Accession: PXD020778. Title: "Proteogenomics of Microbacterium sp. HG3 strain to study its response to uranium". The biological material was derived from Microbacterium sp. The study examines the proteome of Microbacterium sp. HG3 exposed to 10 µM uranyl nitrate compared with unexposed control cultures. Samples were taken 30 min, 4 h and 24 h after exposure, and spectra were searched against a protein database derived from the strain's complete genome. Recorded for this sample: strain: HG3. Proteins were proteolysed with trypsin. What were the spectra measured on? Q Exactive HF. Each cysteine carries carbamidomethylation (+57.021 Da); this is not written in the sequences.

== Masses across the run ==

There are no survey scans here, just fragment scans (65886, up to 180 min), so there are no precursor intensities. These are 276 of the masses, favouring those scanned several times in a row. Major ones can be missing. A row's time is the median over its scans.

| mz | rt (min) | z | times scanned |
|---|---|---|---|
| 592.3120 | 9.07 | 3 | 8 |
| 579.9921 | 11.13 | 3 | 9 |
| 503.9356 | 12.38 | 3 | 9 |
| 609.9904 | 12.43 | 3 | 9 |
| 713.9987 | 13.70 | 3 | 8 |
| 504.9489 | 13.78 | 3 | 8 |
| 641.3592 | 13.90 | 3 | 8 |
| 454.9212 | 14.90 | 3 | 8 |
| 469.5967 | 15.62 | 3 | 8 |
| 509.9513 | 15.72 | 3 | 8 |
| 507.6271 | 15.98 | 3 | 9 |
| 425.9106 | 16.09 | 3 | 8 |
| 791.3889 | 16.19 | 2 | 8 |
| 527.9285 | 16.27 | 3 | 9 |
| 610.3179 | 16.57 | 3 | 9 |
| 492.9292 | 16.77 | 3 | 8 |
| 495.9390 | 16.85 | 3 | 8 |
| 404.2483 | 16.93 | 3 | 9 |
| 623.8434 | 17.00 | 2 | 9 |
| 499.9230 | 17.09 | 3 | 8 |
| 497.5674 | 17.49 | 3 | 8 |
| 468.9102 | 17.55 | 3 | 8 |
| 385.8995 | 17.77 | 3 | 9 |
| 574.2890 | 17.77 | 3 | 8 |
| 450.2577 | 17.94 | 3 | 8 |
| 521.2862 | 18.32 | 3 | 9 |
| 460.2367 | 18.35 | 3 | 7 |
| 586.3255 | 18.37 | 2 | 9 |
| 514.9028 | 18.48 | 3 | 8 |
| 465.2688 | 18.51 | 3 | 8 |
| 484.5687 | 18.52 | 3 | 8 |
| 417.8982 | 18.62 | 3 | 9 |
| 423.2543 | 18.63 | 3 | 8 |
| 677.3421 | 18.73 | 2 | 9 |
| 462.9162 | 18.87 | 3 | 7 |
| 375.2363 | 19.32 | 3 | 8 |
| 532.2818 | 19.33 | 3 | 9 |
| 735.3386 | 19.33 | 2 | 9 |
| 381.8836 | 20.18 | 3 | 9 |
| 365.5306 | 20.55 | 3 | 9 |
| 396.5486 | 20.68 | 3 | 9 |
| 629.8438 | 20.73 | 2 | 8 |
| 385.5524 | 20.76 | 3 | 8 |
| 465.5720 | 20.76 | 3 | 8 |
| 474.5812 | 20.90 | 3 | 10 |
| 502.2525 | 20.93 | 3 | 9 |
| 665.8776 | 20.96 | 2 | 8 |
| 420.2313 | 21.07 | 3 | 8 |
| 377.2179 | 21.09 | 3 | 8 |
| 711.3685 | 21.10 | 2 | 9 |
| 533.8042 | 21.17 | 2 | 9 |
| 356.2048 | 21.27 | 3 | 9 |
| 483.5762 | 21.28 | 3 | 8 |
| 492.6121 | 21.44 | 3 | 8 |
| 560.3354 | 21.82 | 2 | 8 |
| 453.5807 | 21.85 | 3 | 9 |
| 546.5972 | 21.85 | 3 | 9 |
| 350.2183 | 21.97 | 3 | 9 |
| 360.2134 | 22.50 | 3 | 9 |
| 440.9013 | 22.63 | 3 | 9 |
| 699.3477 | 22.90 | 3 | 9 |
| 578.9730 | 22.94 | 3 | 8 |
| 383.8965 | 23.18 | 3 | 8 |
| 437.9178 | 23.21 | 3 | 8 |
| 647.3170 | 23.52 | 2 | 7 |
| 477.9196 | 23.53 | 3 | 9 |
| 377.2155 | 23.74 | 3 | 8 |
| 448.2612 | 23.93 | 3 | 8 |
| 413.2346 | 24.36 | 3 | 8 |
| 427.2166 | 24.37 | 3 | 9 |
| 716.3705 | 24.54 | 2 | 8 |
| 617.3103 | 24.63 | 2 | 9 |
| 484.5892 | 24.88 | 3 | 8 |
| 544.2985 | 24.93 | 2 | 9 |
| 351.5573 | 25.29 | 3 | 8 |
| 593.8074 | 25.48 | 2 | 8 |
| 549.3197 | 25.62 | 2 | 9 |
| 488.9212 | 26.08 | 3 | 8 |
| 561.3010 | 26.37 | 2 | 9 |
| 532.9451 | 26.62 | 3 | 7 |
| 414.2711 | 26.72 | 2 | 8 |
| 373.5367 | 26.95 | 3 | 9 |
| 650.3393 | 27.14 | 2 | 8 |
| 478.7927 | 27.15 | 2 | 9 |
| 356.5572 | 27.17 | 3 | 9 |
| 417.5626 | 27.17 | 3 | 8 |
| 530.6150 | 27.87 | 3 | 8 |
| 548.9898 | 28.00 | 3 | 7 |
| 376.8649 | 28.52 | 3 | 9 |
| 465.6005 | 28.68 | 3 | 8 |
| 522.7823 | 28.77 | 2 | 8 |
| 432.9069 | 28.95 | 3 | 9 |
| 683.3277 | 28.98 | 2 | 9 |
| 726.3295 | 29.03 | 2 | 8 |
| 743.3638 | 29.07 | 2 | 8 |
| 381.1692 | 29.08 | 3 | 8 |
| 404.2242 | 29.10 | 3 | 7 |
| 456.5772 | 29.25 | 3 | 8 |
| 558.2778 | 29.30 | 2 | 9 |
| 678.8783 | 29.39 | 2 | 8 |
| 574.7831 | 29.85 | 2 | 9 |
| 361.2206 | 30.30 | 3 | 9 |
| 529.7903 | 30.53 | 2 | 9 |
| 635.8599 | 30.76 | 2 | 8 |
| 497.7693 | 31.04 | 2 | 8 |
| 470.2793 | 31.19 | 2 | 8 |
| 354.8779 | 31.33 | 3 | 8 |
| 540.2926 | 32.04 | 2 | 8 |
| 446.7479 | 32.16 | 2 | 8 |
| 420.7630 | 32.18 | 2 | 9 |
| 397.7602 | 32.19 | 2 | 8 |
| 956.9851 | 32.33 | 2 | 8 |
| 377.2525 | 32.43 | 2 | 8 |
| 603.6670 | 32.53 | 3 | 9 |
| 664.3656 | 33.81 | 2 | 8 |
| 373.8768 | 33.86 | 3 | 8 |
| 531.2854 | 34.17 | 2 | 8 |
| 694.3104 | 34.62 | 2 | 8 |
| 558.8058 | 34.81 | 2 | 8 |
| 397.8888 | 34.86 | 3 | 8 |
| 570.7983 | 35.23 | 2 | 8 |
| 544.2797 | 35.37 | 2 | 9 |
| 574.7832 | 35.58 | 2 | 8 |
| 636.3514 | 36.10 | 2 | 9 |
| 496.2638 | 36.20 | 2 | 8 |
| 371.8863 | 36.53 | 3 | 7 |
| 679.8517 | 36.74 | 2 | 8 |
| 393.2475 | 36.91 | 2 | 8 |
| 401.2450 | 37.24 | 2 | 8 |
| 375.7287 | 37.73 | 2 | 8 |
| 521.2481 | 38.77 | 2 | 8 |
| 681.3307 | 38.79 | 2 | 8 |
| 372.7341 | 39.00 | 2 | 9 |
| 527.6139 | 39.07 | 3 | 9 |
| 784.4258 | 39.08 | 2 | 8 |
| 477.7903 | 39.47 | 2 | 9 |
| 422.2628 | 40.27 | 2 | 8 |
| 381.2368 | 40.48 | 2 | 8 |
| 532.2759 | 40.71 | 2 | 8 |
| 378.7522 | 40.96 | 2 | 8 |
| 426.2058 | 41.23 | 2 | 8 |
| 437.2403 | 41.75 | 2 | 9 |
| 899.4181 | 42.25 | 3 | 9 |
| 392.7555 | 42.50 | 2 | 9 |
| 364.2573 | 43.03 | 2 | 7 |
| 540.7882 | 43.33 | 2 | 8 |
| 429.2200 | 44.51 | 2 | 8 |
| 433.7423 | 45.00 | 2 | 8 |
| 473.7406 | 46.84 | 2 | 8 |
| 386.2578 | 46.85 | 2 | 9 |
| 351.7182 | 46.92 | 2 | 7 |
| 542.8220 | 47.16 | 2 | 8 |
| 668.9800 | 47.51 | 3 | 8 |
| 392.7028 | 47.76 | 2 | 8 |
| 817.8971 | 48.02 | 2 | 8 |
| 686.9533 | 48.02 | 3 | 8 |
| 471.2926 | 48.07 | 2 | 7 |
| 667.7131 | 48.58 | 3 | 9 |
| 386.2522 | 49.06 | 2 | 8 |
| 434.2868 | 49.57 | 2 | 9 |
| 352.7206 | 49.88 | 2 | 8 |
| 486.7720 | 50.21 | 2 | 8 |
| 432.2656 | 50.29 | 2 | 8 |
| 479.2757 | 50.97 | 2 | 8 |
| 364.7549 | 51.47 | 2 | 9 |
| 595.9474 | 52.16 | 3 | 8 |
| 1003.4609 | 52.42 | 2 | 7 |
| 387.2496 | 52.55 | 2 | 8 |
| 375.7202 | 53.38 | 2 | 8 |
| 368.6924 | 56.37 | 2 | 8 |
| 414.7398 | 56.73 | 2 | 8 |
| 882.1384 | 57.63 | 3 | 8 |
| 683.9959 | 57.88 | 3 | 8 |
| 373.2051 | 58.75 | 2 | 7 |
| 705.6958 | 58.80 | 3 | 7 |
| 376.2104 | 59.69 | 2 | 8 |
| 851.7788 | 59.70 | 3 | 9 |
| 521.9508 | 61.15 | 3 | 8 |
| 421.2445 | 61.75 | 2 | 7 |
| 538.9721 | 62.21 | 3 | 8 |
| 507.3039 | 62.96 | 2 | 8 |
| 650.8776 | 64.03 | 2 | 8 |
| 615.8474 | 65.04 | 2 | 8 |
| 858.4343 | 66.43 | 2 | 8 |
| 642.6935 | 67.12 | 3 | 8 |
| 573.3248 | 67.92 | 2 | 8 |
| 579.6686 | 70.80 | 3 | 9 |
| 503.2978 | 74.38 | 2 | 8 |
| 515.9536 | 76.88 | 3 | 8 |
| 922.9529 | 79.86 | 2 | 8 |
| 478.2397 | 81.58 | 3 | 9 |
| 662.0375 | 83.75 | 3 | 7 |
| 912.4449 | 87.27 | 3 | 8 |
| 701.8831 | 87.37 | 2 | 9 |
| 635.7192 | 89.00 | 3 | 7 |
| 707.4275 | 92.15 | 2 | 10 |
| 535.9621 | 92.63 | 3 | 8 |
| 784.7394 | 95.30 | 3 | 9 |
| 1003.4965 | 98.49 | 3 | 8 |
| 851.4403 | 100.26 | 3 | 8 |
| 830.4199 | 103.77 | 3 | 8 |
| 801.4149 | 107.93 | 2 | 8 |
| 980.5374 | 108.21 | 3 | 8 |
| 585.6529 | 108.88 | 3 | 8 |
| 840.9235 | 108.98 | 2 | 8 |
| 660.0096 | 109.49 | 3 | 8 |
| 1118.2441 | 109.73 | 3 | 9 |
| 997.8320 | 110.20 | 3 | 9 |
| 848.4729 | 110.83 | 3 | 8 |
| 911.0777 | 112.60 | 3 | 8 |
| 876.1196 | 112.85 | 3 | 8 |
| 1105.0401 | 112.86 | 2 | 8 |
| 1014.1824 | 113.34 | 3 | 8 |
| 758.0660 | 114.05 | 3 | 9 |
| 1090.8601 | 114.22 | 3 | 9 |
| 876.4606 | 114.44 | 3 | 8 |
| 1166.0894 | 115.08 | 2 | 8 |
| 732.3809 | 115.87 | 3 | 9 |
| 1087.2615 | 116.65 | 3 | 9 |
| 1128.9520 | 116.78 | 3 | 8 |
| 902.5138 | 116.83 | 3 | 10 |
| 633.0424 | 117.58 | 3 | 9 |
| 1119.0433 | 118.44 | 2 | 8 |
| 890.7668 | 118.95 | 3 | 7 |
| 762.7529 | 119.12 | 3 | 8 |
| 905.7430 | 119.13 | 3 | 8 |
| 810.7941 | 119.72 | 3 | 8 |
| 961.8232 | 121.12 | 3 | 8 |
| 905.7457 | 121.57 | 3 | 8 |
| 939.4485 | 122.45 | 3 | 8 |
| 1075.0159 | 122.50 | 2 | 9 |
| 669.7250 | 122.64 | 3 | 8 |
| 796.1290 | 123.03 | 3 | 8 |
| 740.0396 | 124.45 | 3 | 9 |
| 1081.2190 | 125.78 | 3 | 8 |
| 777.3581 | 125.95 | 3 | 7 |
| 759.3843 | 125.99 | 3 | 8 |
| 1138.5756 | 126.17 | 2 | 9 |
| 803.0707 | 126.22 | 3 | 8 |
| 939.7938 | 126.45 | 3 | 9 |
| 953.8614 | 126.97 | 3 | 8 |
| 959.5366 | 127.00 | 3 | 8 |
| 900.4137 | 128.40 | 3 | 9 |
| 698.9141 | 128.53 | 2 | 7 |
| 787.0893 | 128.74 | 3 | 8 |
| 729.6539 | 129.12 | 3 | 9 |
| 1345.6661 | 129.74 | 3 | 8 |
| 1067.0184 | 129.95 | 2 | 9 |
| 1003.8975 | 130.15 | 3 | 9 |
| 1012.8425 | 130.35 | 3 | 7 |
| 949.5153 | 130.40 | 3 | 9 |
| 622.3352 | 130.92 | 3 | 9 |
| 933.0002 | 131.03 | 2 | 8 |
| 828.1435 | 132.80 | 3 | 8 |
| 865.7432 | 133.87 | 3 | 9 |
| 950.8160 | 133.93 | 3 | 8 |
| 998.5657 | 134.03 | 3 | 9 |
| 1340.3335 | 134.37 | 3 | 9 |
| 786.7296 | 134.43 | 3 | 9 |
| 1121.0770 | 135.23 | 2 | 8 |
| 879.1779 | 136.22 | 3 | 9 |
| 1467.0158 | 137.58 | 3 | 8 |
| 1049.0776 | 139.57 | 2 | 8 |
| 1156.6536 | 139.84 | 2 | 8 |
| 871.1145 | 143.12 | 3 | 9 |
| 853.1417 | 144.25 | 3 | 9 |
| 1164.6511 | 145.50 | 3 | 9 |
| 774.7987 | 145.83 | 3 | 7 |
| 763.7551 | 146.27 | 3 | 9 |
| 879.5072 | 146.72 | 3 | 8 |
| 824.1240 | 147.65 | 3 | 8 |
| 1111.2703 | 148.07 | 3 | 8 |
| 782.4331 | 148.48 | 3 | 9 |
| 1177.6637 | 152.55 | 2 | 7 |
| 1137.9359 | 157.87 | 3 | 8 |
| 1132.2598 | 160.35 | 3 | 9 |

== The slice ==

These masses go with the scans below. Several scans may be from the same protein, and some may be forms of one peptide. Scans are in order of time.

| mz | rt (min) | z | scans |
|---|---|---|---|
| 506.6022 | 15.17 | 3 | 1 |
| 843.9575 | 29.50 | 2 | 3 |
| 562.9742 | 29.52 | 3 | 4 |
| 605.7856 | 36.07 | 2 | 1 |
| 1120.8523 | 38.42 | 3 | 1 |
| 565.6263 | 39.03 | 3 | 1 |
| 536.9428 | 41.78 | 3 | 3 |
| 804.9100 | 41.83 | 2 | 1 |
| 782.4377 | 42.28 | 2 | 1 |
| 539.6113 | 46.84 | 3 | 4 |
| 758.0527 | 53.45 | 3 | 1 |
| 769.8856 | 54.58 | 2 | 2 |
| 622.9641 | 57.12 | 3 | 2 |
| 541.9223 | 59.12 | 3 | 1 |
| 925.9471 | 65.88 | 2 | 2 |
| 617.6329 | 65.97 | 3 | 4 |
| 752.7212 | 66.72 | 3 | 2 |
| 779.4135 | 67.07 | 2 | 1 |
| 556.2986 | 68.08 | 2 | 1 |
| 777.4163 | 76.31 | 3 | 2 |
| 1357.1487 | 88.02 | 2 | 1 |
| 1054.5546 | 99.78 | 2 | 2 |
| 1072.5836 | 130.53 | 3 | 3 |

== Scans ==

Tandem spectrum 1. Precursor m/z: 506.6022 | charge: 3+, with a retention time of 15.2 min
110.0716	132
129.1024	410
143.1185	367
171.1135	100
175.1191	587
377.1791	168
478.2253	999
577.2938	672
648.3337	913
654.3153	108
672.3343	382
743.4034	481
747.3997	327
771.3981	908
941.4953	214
Annotated peaks:
- a2, 143.1185
- b2, 171.1135
- y1, 175.1191
- y3, 377.1791
- y4, 478.2253
- y5, 577.2938
- y6, 648.3337
- b6-18, 654.3153
- b6, 672.3343
- a7, 743.4034
- y7, 747.3997
- b7, 771.3981
- b9, 941.4953
Rank 1: VAREESVVAVTSDR (confidence 0.99)

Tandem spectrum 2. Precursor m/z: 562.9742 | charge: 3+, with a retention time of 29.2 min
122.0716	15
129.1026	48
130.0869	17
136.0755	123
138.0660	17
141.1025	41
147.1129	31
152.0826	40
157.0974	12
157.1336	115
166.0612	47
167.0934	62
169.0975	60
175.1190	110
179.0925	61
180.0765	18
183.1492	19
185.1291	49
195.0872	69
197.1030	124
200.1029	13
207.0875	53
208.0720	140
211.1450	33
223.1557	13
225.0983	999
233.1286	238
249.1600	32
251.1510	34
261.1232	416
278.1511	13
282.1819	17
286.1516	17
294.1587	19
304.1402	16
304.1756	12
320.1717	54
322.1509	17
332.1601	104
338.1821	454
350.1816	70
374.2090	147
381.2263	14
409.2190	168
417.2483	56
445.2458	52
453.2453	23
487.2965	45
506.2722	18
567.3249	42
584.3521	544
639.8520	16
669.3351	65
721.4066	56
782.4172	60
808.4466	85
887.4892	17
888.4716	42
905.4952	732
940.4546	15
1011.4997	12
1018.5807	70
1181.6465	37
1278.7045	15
Annotated peaks:
- imm Y, 136.0755
- int AP-28, 141.1025
- int LA-28, 157.1336
- int AP, 169.0975
- y1, 175.1190
- int LP-28, 183.1492
- int LA, 185.1291
- a2, 197.1030
- int AQ, 200.1029
- b2-18, 207.0875
- int LP, 211.1450
- int HL-28, 223.1557
- b2, 225.0983
- int PY-28, 233.1286
- int HL, 251.1510
- int PY, 261.1232
- int LAP, 282.1819
- y2-17, 286.1516
- int PSH-18, 304.1402
- b3-18, 320.1717
- int PSH, 322.1509
- int APY, 332.1601
- b3, 338.1821
- int PYL, 374.2090
- a4, 381.2263
- b4, 409.2190
- int LAPY, 445.2458
- y4, 487.2965
- b5, 506.2722
- y5-17, 567.3249
- y5, 584.3521
- y11^2+, 639.8520
- b6, 669.3351
- y6, 721.4066
- b7, 782.4172
- y7, 808.4466
- y8-18, 887.4892
- y8-17, 888.4716
- y8, 905.4952
- y9, 1018.5807
- y10, 1181.6465
- y11, 1278.7045
Rank 1: SHLAPYLPSHPLAQR (confidence 0.99)

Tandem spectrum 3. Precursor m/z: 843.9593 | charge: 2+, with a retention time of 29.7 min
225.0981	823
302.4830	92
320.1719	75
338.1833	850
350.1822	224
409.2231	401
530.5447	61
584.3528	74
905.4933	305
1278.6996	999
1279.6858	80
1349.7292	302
The same neutral mass as scan 2, at another charge and at about the same time. Shared peaks include scan 2's b2, b3, b4, y5, y8 and y11.
Annotated peaks:
- b2, 225.0981
- b3-18, 320.1719
- b3, 338.1833
- b4, 409.2231
- y5, 584.3528
- y8, 905.4933
- y11, 1278.6996
- y12, 1349.7292
Rank 1: SHLAPYLPSHPLAQR (confidence 0.90)

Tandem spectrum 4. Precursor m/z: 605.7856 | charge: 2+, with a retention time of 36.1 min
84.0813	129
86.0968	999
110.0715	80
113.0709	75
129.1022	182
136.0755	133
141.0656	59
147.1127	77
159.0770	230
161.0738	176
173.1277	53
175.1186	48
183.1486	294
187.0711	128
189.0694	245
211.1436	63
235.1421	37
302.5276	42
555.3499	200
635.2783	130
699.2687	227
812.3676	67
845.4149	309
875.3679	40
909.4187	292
Annotated peaks:
- imm K-17, 84.0813
- imm L/I, 86.0968
- y1-18, 129.1022
- y1, 147.1127
- a2, 161.0738
- int IP-28, 183.1486
- b2, 189.0694
- int IP, 211.1436
- y6-64, 635.2783
- y7, 812.3676
- y8-64, 845.4149
- y8, 909.4187
Rank 1: GMIPLGSCTM[+15.9949]K (confidence 0.99)

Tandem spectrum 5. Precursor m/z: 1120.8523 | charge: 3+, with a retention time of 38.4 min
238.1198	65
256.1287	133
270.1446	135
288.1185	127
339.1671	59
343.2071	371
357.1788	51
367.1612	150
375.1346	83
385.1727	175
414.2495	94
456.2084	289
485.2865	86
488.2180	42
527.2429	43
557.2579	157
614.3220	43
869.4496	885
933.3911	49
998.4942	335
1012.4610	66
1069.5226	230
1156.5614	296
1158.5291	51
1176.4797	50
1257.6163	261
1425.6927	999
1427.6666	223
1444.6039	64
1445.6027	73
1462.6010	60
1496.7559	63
Annotated peaks: -
Rank 1: none found

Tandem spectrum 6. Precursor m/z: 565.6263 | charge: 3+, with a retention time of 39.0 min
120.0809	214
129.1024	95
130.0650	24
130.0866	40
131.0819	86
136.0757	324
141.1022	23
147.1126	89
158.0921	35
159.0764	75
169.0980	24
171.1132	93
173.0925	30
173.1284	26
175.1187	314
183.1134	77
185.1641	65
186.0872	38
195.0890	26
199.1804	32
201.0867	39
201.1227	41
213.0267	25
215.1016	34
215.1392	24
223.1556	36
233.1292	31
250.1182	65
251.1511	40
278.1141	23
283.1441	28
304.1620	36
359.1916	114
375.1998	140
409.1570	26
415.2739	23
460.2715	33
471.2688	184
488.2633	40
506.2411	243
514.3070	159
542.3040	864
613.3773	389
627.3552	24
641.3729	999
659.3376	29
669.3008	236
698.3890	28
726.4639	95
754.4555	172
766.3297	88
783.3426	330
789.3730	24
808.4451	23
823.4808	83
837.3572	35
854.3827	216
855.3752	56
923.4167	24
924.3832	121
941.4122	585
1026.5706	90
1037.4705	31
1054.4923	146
Annotated peaks:
- int SA-28, 131.0819
- imm Y, 136.0757
- y1-17, 158.0921
- int SA, 159.0764
- int AV, 171.1132
- int AT, 173.0925
- int LS-28, 173.1284
- y1, 175.1187
- int LS-18, 183.1134
- int AN, 186.0872
- int AE, 201.0867
- int LS, 201.1227
- int NY-28, 250.1182
- int NY, 278.1141
- y2, 304.1620
- y3, 375.1998
- int NYM, 409.1570
- b5, 471.2688
- y4, 506.2411
- a6, 514.3070
- b6, 542.3040
- a7, 613.3773
- b7, 641.3729
- y5, 669.3008
- a8, 726.4639
- b8, 754.4555
- y6, 783.3426
- b9-18, 823.4808
- y7-17, 837.3572
- y7, 854.3827
- y8-17, 924.3832
- y8, 941.4122
- b11, 1026.5706
- y9-17, 1037.4705
- y9, 1054.4923
Rank 1: RATAAAVLSANYMAER (confidence 0.99)

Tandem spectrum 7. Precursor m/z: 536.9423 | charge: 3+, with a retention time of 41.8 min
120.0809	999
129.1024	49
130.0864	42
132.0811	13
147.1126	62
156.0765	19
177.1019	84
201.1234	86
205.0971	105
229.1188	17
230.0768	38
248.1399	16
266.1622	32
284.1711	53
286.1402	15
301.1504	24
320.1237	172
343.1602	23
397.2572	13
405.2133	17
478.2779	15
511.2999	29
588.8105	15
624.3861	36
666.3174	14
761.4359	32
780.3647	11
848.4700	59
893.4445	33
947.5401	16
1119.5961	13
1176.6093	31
Annotated peaks:
- imm F, 120.0809
- y1-18, 129.1024
- y1-17, 130.0864
- y1, 147.1126
- a2, 177.1019
- int DL-28, 201.1234
- b2, 205.0971
- int DL, 229.1188
- int GGD, 230.0768
- y2-18, 266.1622
- y2, 284.1711
- int GDL, 286.1402
- b3, 320.1237
- int GDLG, 343.1602
- y3, 397.2572
- int HLNL, 478.2779
- y4, 511.2999
- y11^2+, 588.8105
- y5, 624.3861
- y6, 761.4359
- y7, 848.4700
- y8, 947.5401
- y10, 1119.5961
- y11, 1176.6093
Rank 1: FGDLGGDVSHLNLHK (confidence 0.99)

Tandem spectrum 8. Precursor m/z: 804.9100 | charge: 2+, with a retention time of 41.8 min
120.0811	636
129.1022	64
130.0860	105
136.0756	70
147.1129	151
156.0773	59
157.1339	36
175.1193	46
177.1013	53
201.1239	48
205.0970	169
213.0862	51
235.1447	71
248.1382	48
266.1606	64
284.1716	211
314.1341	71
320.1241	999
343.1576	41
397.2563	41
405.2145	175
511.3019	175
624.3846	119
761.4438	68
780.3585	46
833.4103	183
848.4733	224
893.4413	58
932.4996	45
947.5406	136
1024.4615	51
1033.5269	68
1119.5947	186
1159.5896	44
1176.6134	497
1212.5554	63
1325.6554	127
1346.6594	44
Same neutral mass as scan 7, at another charge and at about the same time. The peaks in common include scan 7's y3, y4, y5, y6, y7, y8, y10 and y11.
Annotated peaks:
- imm F, 120.0811
- y1-18, 129.1022
- y1-17, 130.0860
- y1, 147.1129
- a2, 177.1013
- b2, 205.0970
- y2-18, 266.1606
- y2, 284.1716
- b3, 320.1241
- y3, 397.2563
- y4, 511.3019
- y5, 624.3846
- y6, 761.4438
- y7, 848.4733
- y8, 947.5406
- y10, 1119.5947
- y11-17, 1159.5896
- y11, 1176.6134
- b12, 1212.5554
- b13, 1325.6554
Rank 1: FGDLGGDVSHLNLHK (confidence 0.99)

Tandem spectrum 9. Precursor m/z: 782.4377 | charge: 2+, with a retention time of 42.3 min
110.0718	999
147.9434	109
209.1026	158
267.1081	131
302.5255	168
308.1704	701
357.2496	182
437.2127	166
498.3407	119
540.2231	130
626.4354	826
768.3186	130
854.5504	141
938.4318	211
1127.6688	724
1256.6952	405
Annotated peaks:
- imm H, 110.0718
- int AH, 209.1026
- int HE, 267.1081
- b3, 308.1704
- y3, 357.2496
- b4, 437.2127
- int HECI, 540.2231
- y5, 626.4354
- y7, 854.5504
- b8, 938.4318
- y9, 1127.6688
- y10, 1256.6952
Rank 1: VAHECILDLRPLK (confidence 0.90)

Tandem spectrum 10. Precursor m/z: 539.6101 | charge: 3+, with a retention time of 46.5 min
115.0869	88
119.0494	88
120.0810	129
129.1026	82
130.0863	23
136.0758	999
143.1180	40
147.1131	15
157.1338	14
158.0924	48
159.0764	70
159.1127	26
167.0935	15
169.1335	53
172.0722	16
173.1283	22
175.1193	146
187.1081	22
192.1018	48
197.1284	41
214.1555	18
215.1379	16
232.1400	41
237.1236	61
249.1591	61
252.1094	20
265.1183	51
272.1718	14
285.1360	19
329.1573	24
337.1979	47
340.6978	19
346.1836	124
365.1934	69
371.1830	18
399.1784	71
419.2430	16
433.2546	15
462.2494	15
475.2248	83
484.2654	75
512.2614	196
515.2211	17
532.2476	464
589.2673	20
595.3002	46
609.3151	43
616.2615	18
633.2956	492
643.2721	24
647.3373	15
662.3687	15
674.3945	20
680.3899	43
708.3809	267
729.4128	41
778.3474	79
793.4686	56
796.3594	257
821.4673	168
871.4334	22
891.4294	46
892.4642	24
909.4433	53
Annotated peaks:
- imm F, 120.0810
- imm Y, 136.0758
- a2, 143.1180
- y1-17, 158.0924
- int TG, 159.0764
- int PV-28, 169.1335
- int NG, 172.0722
- y1, 175.1193
- int PV, 197.1284
- y2, 232.1400
- int YT-28, 237.1236
- int GGH, 252.1094
- int YT, 265.1183
- int HF, 285.1360
- y3-17, 329.1573
- a4, 337.1979
- y3, 346.1836
- b4, 365.1934
- int GGHF, 399.1784
- y4, 475.2248
- a5, 484.2654
- b5, 512.2614
- y5-17, 515.2211
- y5, 532.2476
- b6, 609.3151
- y6, 633.2956
- a7, 680.3899
- b7, 708.3809
- y7-18, 778.3474
- a8, 793.4686
- y7, 796.3594
- b8, 821.4673
- y8-18, 891.4294
- y8, 909.4433
Rank 1: LGGHFPVLYTGENGR (confidence 0.99)

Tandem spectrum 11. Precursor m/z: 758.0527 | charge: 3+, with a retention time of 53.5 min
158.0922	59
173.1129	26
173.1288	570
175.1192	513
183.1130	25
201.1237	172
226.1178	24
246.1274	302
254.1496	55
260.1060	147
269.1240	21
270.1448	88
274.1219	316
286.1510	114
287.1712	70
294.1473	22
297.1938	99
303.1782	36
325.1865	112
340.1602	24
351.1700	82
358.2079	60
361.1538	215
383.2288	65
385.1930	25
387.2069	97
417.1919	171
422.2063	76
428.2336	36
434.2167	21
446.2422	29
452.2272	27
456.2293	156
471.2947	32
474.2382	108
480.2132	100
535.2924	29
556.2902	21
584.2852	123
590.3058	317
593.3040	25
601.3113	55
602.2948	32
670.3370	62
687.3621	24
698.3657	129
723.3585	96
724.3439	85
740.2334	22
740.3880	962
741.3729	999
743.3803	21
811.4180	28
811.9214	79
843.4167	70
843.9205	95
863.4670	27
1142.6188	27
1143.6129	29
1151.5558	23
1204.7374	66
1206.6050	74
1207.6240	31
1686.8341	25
Annotated peaks:
- a2, 173.1288
- b2-18, 183.1130
- b2, 201.1237
- y3-64, 287.1712
- y2, 294.1473
- y3, 351.1700
- y4-64, 358.2079
- b3, 361.1538
- int CLI, 387.2069
- y4, 422.2063
- a4, 446.2422
- b4-18, 456.2293
- y5-64, 471.2947
- b4, 474.2382
- y5, 535.2924
- y18-64^2+, 811.4180
- y18^2+, 843.4167
- y18^2+ isotope, 843.9205
- y9, 863.4670
- y13-64, 1142.6188
- y13-64 isotope, 1143.6129
- y13, 1206.6050
Rank 1: TVCLIPSSAHGTNAASAVLAGM[+15.9949]K (confidence 0.90)

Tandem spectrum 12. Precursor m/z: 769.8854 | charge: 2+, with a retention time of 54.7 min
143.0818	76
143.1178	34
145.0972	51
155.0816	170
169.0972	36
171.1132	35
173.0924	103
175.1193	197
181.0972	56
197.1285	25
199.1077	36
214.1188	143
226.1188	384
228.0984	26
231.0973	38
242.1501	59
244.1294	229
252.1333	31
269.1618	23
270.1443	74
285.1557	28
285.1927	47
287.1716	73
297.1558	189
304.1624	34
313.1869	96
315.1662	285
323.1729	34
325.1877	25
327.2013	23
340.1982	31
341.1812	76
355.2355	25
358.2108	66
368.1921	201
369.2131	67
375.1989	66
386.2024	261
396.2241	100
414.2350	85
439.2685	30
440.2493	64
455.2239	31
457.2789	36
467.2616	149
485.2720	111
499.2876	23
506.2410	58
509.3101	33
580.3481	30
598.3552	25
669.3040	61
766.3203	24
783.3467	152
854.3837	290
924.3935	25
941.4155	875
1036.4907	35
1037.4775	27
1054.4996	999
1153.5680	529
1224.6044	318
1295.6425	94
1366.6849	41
Against scan 6, this peptide measures about 156.10 Da lighter. The peaks in common include scan 6's y2, y3, y4, y5, y6, y7, y8 and y9. Moved by the same mass: scan 6's b5 to 315.1662 (b4 here), b6 to 386.2024 (b5 here), b7 to 485.2720 (b6 here), b8 to 598.3552 (b7 here).
Annotated peaks:
- int AA, 143.0818
- int AV-28, 143.1178
- a2, 145.0972
- b2-18, 155.0816
- int AV, 171.1132
- b2, 173.0924
- y1, 175.1193
- int AAA, 214.1188
- b3-18, 226.1188
- int AAV, 242.1501
- b3, 244.1294
- a4, 287.1716
- b4-18, 297.1558
- y2, 304.1624
- int AAAV, 313.1869
- b4, 315.1662
- int AAVL, 355.2355
- a5, 358.2108
- b5-18, 368.1921
- y3, 375.1989
- b5, 386.2024
- a6, 457.2789
- b6-18, 467.2616
- b6, 485.2720
- y4, 506.2410
- b7-18, 580.3481
- b7, 598.3552
- y5, 669.3040
- y6-17, 766.3203
- y6, 783.3467
- y7, 854.3837
- y8-17, 924.3935
- y8, 941.4155
- y9-18, 1036.4907
- y9-17, 1037.4775
- y9, 1054.4996
- y10, 1153.5680
- y11, 1224.6044
- y12, 1295.6425
- y13, 1366.6849
Rank 1: ATAAAVLSANYMAER (confidence 0.99)

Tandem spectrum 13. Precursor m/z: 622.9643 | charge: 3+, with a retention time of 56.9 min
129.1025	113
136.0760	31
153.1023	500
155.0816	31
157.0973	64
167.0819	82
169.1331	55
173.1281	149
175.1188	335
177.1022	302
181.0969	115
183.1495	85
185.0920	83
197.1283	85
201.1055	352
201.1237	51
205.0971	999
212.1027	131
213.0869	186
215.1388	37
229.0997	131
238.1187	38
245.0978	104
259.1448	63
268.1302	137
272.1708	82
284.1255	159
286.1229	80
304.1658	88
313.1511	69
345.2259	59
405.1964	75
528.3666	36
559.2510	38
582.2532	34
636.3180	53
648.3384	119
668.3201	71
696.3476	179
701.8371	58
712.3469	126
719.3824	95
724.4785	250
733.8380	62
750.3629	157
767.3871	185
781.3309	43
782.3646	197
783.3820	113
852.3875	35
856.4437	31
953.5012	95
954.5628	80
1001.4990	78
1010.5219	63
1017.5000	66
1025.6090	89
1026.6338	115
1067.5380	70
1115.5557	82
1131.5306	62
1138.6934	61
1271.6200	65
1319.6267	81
Annotated peaks:
- imm Y, 136.0760
- y1, 175.1188
- a2, 177.1022
- b2, 205.0971
- int GGP, 212.1027
- b3, 304.1658
- y3, 345.2259
- y6, 696.3476
- y14-64^2+, 701.8371
- y14^2+, 733.8380
- y7-17, 750.3629
- y7, 767.3871
- y15^2+, 782.3646
- y9, 1001.4990
- y13, 1319.6267
Rank 1: FGVPM[+15.9949]GFGGPHAGYMAVR (confidence 0.50); FGVPMGFGGPHAGYM[+15.9949]AVR (confidence 0.50)

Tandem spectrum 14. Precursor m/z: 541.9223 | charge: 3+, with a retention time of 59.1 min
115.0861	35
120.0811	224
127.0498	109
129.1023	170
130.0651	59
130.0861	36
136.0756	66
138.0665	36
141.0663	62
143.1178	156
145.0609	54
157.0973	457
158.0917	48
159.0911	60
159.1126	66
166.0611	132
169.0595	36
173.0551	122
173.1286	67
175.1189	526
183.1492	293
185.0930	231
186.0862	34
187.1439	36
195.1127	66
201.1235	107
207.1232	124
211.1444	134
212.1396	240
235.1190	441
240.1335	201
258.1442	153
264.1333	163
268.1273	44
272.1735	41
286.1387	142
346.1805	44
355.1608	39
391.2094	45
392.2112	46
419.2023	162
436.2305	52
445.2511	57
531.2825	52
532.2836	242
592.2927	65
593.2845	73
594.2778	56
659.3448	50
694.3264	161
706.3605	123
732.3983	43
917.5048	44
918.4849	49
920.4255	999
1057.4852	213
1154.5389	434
Annotated peaks:
- imm F, 120.0811
- a2, 145.0609
- int SP-28, 157.0973
- y1-17, 158.0917
- imm W, 159.0911
- b2, 173.0551
- int IS-28, 173.1286
- y1, 175.1189
- int SP, 185.0930
- int PP, 195.1127
- int IS, 201.1235
- int PH-28, 207.1232
- int PH, 235.1190
- a3, 258.1442
- b3-18, 268.1273
- b3, 286.1387
- b4-18, 355.1608
- int SPPH, 419.2023
- y5, 694.3264
- y7, 920.4255
- y8, 1057.4852
- y9, 1154.5389
Rank 1: DGISPPHPEGFWER (confidence 0.99)

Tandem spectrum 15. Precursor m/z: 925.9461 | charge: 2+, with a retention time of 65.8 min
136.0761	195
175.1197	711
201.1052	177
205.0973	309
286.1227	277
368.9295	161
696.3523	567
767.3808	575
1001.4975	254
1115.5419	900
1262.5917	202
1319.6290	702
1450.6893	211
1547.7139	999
Annotated peaks:
- imm Y, 136.0761
- y1, 175.1197
- b2, 205.0973
- int PMG, 286.1227
- y6, 696.3523
- y7, 767.3808
- y9, 1001.4975
- y11, 1115.5419
- y12, 1262.5917
- y13, 1319.6290
- y14, 1450.6893
- y15, 1547.7139
Rank 1: FGVPMGFGGPHAGYMAVR (confidence 0.99)

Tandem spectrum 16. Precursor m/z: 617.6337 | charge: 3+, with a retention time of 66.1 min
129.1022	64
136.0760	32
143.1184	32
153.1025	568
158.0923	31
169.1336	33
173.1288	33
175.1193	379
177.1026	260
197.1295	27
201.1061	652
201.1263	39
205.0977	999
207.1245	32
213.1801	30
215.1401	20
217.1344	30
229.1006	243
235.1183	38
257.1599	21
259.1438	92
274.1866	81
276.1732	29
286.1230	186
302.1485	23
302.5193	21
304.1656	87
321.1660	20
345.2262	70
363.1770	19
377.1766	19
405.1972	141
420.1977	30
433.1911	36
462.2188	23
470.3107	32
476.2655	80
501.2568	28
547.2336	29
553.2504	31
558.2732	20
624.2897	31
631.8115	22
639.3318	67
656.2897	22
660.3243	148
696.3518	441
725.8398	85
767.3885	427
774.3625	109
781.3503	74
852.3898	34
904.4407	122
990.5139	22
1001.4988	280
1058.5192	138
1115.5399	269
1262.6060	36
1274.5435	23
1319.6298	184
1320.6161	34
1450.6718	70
Same neutral mass as scan 15, at another charge and at about the same time. Shared peaks include scan 15's y1, y6, y7, y9, y11, y12, y13 and y14.
Annotated peaks:
- imm Y, 136.0760
- y1-17, 158.0923
- int VP-28, 169.1336
- y1, 175.1193
- a2, 177.1026
- int VP, 197.1295
- int PM-28, 201.1061
- b2, 205.0977
- int PH-28, 207.1245
- int PM, 229.1006
- int PH, 235.1183
- y2-17, 257.1599
- y2, 274.1866
- a3, 276.1732
- int PMG, 286.1230
- b3, 304.1656
- y3, 345.2262
- int GPHA, 363.1770
- int PMGF, 433.1911
- y4, 476.2655
- y9^2+, 501.2568
- int PMGFGG, 547.2336
- y11^2+, 558.2732
- y12^2+, 631.8115
- y5, 639.3318
- y13^2+, 660.3243
- y6, 696.3518
- y14^2+, 725.8398
- y7, 767.3885
- y15^2+, 774.3625
- y8, 904.4407
- y9, 1001.4988
- y10, 1058.5192
- y11, 1115.5399
- y12, 1262.6060
- y13, 1319.6298
- y14, 1450.6718
Rank 1: FGVPMGFGGPHAGYMAVR (confidence 0.99)

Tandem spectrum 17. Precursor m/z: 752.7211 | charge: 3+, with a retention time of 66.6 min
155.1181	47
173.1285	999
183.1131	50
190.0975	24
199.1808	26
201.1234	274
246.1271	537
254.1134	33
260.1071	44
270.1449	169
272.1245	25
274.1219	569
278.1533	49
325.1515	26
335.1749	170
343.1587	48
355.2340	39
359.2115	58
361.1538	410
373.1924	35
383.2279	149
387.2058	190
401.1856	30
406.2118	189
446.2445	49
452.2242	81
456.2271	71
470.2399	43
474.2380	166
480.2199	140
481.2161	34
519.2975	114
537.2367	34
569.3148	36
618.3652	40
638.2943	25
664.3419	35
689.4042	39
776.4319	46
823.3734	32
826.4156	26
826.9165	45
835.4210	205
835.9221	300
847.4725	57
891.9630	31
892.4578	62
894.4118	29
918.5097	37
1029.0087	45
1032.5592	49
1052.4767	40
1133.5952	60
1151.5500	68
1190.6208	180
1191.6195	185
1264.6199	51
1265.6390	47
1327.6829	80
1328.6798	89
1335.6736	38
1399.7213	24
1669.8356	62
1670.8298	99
Relative to scan 11, this peptide measures about 15.99 Da lighter. Recurring here: that scan's b2, b3 and b4. Moved by the same mass: scan 11's y2 to 278.1533, y3 to 335.1749, y4 to 406.2118, y5 to 519.2975, y9 to 847.4725.
Annotated peaks:
- a2, 173.1285
- b2-18, 183.1131
- b2, 201.1234
- int CL-28, 246.1271
- int PSS-18, 254.1134
- int VC, 260.1071
- int PSS, 272.1245
- int CL, 274.1219
- y2, 278.1533
- y3, 335.1749
- int PSSA, 343.1587
- int AVLA, 355.2340
- b3, 361.1538
- int VCL, 373.1924
- int CLI, 387.2058
- y4, 406.2118
- a4, 446.2445
- b4-18, 456.2271
- b4, 474.2380
- int PSSAH, 480.2199
- y5, 519.2975
- b5-18, 569.3148
- y6, 618.3652
- y14^2+, 664.3419
- y7, 689.4042
- y8, 776.4319
- y18-18^2+, 826.4156
- y18-18^2+ isotope, 826.9165
- y18^2+, 835.4210
- y18^2+ isotope, 835.9221
- y9, 847.4725
- y19^2+, 891.9630
- y19^2+ isotope, 892.4578
- y10, 918.5097
- y11, 1032.5592
- y12, 1133.5952
- y13, 1190.6208
- y13 isotope, 1191.6195
- y14, 1327.6829
- y14 isotope, 1328.6798
- y18, 1669.8356
- y18 isotope, 1670.8298
Rank 1: TVCLIPSSAHGTNAASAVLAGMK (confidence 0.99)

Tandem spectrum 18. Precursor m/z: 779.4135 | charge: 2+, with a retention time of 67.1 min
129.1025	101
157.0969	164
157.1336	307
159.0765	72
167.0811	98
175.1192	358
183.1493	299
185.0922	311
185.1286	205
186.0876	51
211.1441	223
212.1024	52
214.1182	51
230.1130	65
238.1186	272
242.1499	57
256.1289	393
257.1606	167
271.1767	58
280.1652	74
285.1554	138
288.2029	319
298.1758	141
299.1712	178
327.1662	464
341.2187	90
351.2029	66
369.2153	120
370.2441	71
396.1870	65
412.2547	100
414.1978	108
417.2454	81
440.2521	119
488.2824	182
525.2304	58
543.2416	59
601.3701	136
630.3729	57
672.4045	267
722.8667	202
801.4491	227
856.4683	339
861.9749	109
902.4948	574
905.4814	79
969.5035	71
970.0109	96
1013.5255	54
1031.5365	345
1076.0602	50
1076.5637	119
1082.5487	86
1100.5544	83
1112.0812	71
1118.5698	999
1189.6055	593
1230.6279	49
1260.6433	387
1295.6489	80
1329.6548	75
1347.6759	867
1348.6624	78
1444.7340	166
Annotated peaks:
- int PS-28, 157.0969
- int SA, 159.0765
- int PS-18, 167.0811
- y1, 175.1192
- a2, 183.1493
- int PS, 185.0922
- b2, 211.1441
- int SAA-18, 212.1024
- int SAA, 230.1130
- int PSA-18, 238.1186
- int PSA, 256.1289
- y2-17, 271.1767
- b3-18, 280.1652
- y2, 288.2029
- b3, 298.1758
- int PSAA, 327.1662
- a4, 341.2187
- b4-18, 351.2029
- b4, 369.2153
- a5, 412.2547
- int PSAAS, 414.1978
- y3, 417.2454
- b5, 440.2521
- y4, 488.2824
- int PSAASE, 543.2416
- y5, 601.3701
- y6, 672.4045
- y14^2+, 722.8667
- y7, 801.4491
- y8, 902.4948
- y9-18, 1013.5255
- y9, 1031.5365
- y10-18, 1100.5544
- y10, 1118.5698
- y11, 1189.6055
- y12, 1260.6433
- y13-18, 1329.6548
- y13, 1347.6759
- y14, 1444.7340
Rank 1: IPSAASETEALAELR (confidence 0.99)
Probable second peptide in the scan: IAGGVESPTVSPLRDPEWVAVR (3+), giving b2 185.1286, b3 242.1499, b4 299.1712, y5 630.3729, y7 856.4683

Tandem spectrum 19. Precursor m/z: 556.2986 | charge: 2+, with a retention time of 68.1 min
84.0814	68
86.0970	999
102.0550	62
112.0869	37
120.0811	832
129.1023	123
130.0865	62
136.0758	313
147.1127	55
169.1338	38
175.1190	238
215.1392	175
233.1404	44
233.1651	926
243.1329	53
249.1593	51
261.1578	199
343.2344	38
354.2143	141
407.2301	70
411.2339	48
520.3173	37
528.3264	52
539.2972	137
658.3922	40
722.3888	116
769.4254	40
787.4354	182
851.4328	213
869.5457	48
Annotated peaks:
- imm K-17, 84.0814
- imm L/I, 86.0970
- imm E, 102.0550
- imm F, 120.0811
- y1-18, 129.1023
- y1-17, 130.0865
- y1, 147.1127
- int IE-28, 215.1392
- a2, 233.1651
- int IE, 243.1329
- b2, 261.1578
- y3-64, 343.2344
- y3, 407.2301
- y4, 520.3173
- y6-64, 658.3922
- y6, 722.3888
- y7-64, 787.4354
- y7, 851.4328
Rank 1: FIEAMIM[+15.9949]IK (confidence 0.99)

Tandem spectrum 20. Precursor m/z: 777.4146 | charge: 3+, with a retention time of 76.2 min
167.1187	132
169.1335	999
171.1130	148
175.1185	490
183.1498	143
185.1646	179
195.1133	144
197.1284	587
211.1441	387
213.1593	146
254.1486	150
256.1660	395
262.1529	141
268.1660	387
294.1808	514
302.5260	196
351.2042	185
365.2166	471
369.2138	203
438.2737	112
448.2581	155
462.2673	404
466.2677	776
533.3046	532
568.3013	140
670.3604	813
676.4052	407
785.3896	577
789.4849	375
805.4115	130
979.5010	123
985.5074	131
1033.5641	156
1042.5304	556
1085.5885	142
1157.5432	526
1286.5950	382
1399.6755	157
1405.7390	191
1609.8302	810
Annotated peaks:
- int PP-28, 167.1187
- int VP-28, 169.1335
- int VA, 171.1130
- y1, 175.1185
- int PL-28, 183.1498
- int PP, 195.1133
- int VP, 197.1284
- int PL, 211.1441
- b3, 256.1660
- y2, 262.1529
- int PVA, 268.1660
- int VPP, 294.1808
- int PPVA, 365.2166
- int PVAT, 369.2138
- y4, 462.2673
- int PPVAT, 466.2677
- y5, 533.3046
- int PLLED, 568.3013
- y6, 670.3604
- y7, 785.3896
- y15^2+, 805.4115
- y9, 985.5074
- y10, 1042.5304
- y11, 1157.5432
- y12, 1286.5950
- y13, 1399.6755
- y15, 1609.8302
Rank 1: GVVPPVATPLLEDGSIDHASLSR (confidence 0.99)

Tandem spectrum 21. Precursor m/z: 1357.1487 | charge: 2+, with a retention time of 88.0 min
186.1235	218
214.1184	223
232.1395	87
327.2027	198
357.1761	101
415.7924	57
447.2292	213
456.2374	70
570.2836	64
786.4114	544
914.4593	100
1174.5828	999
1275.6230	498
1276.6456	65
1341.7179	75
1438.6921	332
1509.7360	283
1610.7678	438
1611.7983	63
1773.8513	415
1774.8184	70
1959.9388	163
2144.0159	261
Annotated peaks:
- a2, 186.1235
- b2, 214.1184
- y2, 232.1395
- b3, 327.2027
- int LEN, 357.1761
- y4, 447.2292
- b4, 456.2374
- b5, 570.2836
- y7, 786.4114
- y8, 914.4593
- y10, 1174.5828
- b11, 1275.6230
- b12, 1438.6921
- y13, 1509.7360
- y14, 1610.7678
- y15, 1773.8513
- y16, 1959.9388
- y18, 2144.0159
Rank 1: NVLENPSWYTAYTPYQPEISQGR (confidence 0.99)

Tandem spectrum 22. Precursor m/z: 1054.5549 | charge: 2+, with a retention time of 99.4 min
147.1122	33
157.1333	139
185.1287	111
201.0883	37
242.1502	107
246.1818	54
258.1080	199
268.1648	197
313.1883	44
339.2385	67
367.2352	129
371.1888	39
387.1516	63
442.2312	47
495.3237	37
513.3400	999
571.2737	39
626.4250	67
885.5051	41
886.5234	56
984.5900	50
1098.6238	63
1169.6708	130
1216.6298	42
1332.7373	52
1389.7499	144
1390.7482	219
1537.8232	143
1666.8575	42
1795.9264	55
Annotated peaks:
- b3, 258.1080
- b4, 371.1888
- b5, 442.2312
- y13, 1666.8575
Rank 1: ADALATWLIELELDIEHR (confidence 0.60)

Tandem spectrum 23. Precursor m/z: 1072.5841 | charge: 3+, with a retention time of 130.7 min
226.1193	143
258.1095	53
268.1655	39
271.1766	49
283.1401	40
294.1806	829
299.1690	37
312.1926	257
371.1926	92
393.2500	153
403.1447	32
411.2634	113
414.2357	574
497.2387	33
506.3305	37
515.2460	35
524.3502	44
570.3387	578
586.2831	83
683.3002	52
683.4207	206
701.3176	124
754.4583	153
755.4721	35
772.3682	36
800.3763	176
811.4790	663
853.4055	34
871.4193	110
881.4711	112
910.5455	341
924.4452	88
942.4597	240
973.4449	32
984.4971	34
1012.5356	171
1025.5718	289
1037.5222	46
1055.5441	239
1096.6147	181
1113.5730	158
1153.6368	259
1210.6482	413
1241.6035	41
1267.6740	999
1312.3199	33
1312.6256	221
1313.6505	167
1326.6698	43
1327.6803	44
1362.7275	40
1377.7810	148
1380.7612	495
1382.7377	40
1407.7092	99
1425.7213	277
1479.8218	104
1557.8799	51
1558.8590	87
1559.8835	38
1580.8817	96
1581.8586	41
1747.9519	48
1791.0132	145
Annotated peaks:
- int PGA, 226.1193
- int GEA, 258.1095
- a4, 271.1766
- int PGAG, 283.1401
- int PLT-18, 294.1806
- b4, 299.1690
- int PLT, 312.1926
- int ALGE, 371.1926
- int TDAD, 403.1447
- int PLTV, 411.2634
- y5, 414.2357
- b6-18, 497.2387
- b6, 515.2460
- y6, 570.3387
- b7, 586.2831
- b8-18, 683.3002
- y7, 683.4207
- b8, 701.3176
- y8, 754.4583
- b9, 800.3763
- y9, 811.4790
- b10-18, 853.4055
- b10, 871.4193
- y10, 910.5455
- b11-18, 924.4452
- b11, 942.4597
- y11, 1025.5718
- b12-18, 1037.5222
- b12, 1055.5441
- y12, 1096.6147
- y13, 1153.6368
- y14, 1210.6482
- b14, 1241.6035
- y15, 1267.6740
- b15, 1312.6256
- y16-18, 1362.7275
- y16, 1380.7612
- b16-18, 1407.7092
- b16, 1425.7213
- y17, 1479.8218
- y18, 1580.8817
- y20, 1791.0132
Rank 1: AGGLTDADVAALGEALPLTVLGGGADVGAIRPGAGI (confidence 0.99)

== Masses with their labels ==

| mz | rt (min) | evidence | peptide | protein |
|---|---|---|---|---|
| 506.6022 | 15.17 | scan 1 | VAREESVVAVTSDR | - |
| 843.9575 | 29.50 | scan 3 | SHLAPYLPSHPLAQR | gcvP |
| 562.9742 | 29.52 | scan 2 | SHLAPYLPSHPLAQR | gcvP |
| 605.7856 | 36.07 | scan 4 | GMIPLGSCTM[+15.9949]K | gcvP |
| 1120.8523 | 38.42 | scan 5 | unknown | - |
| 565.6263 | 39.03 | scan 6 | RATAAAVLSANYMAER | gcvP |
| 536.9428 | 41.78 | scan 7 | FGDLGGDVSHLNLHK | gcvP |
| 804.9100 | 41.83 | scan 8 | FGDLGGDVSHLNLHK | gcvP |
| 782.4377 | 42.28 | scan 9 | VAHECILDLRPLK | gcvP |
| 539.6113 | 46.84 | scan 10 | LGGHFPVLYTGENGR | gcvP |
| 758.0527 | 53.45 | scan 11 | TVCLIPSSAHGTNAASAVLAGM[+15.9949]K | gcvP |
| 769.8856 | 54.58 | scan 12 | ATAAAVLSANYMAER | gcvP |
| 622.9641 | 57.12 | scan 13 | FGVPM[+15.9949]GFGGPHAGYMAVR (site uncertain) | gcvP |
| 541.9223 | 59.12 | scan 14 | DGISPPHPEGFWER | - |
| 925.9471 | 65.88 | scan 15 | FGVPMGFGGPHAGYMAVR | gcvP |
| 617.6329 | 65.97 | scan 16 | FGVPMGFGGPHAGYMAVR | gcvP |
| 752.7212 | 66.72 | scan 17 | TVCLIPSSAHGTNAASAVLAGMK | gcvP |
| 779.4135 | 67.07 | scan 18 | IPSAASETEALAELR | gcvP |
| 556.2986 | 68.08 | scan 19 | FIEAMIM[+15.9949]IK | gcvP |
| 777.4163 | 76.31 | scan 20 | GVVPPVATPLLEDGSIDHASLSR | - |
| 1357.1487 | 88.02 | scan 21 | NVLENPSWYTAYTPYQPEISQGR | gcvP |
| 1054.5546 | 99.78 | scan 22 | ADALATWLIELELDIEHR (uncertain) | gcvP, if the peptide is right |
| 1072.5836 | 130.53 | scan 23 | AGGLTDADVAALGEALPLTVLGGGADVGAIRPGAGI | - |

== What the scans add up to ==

- Scans 2, 3, 4, 6, 7, 8, 9, 10, 11, 12, 13, 15, 16, 17, 18, 19 and 21: 12 peptides of Glycine dehydrogenase (decarboxylating) (gcvP, A0A4Y4BAK5, Microbacterium maritypicum). These scans cover residues 64-78, 107-129, 279-296, 508-518, 599-621, 697-711, 731-745, 787-830 and 878-886 of its 967 residues. Scan 22 may belong here too.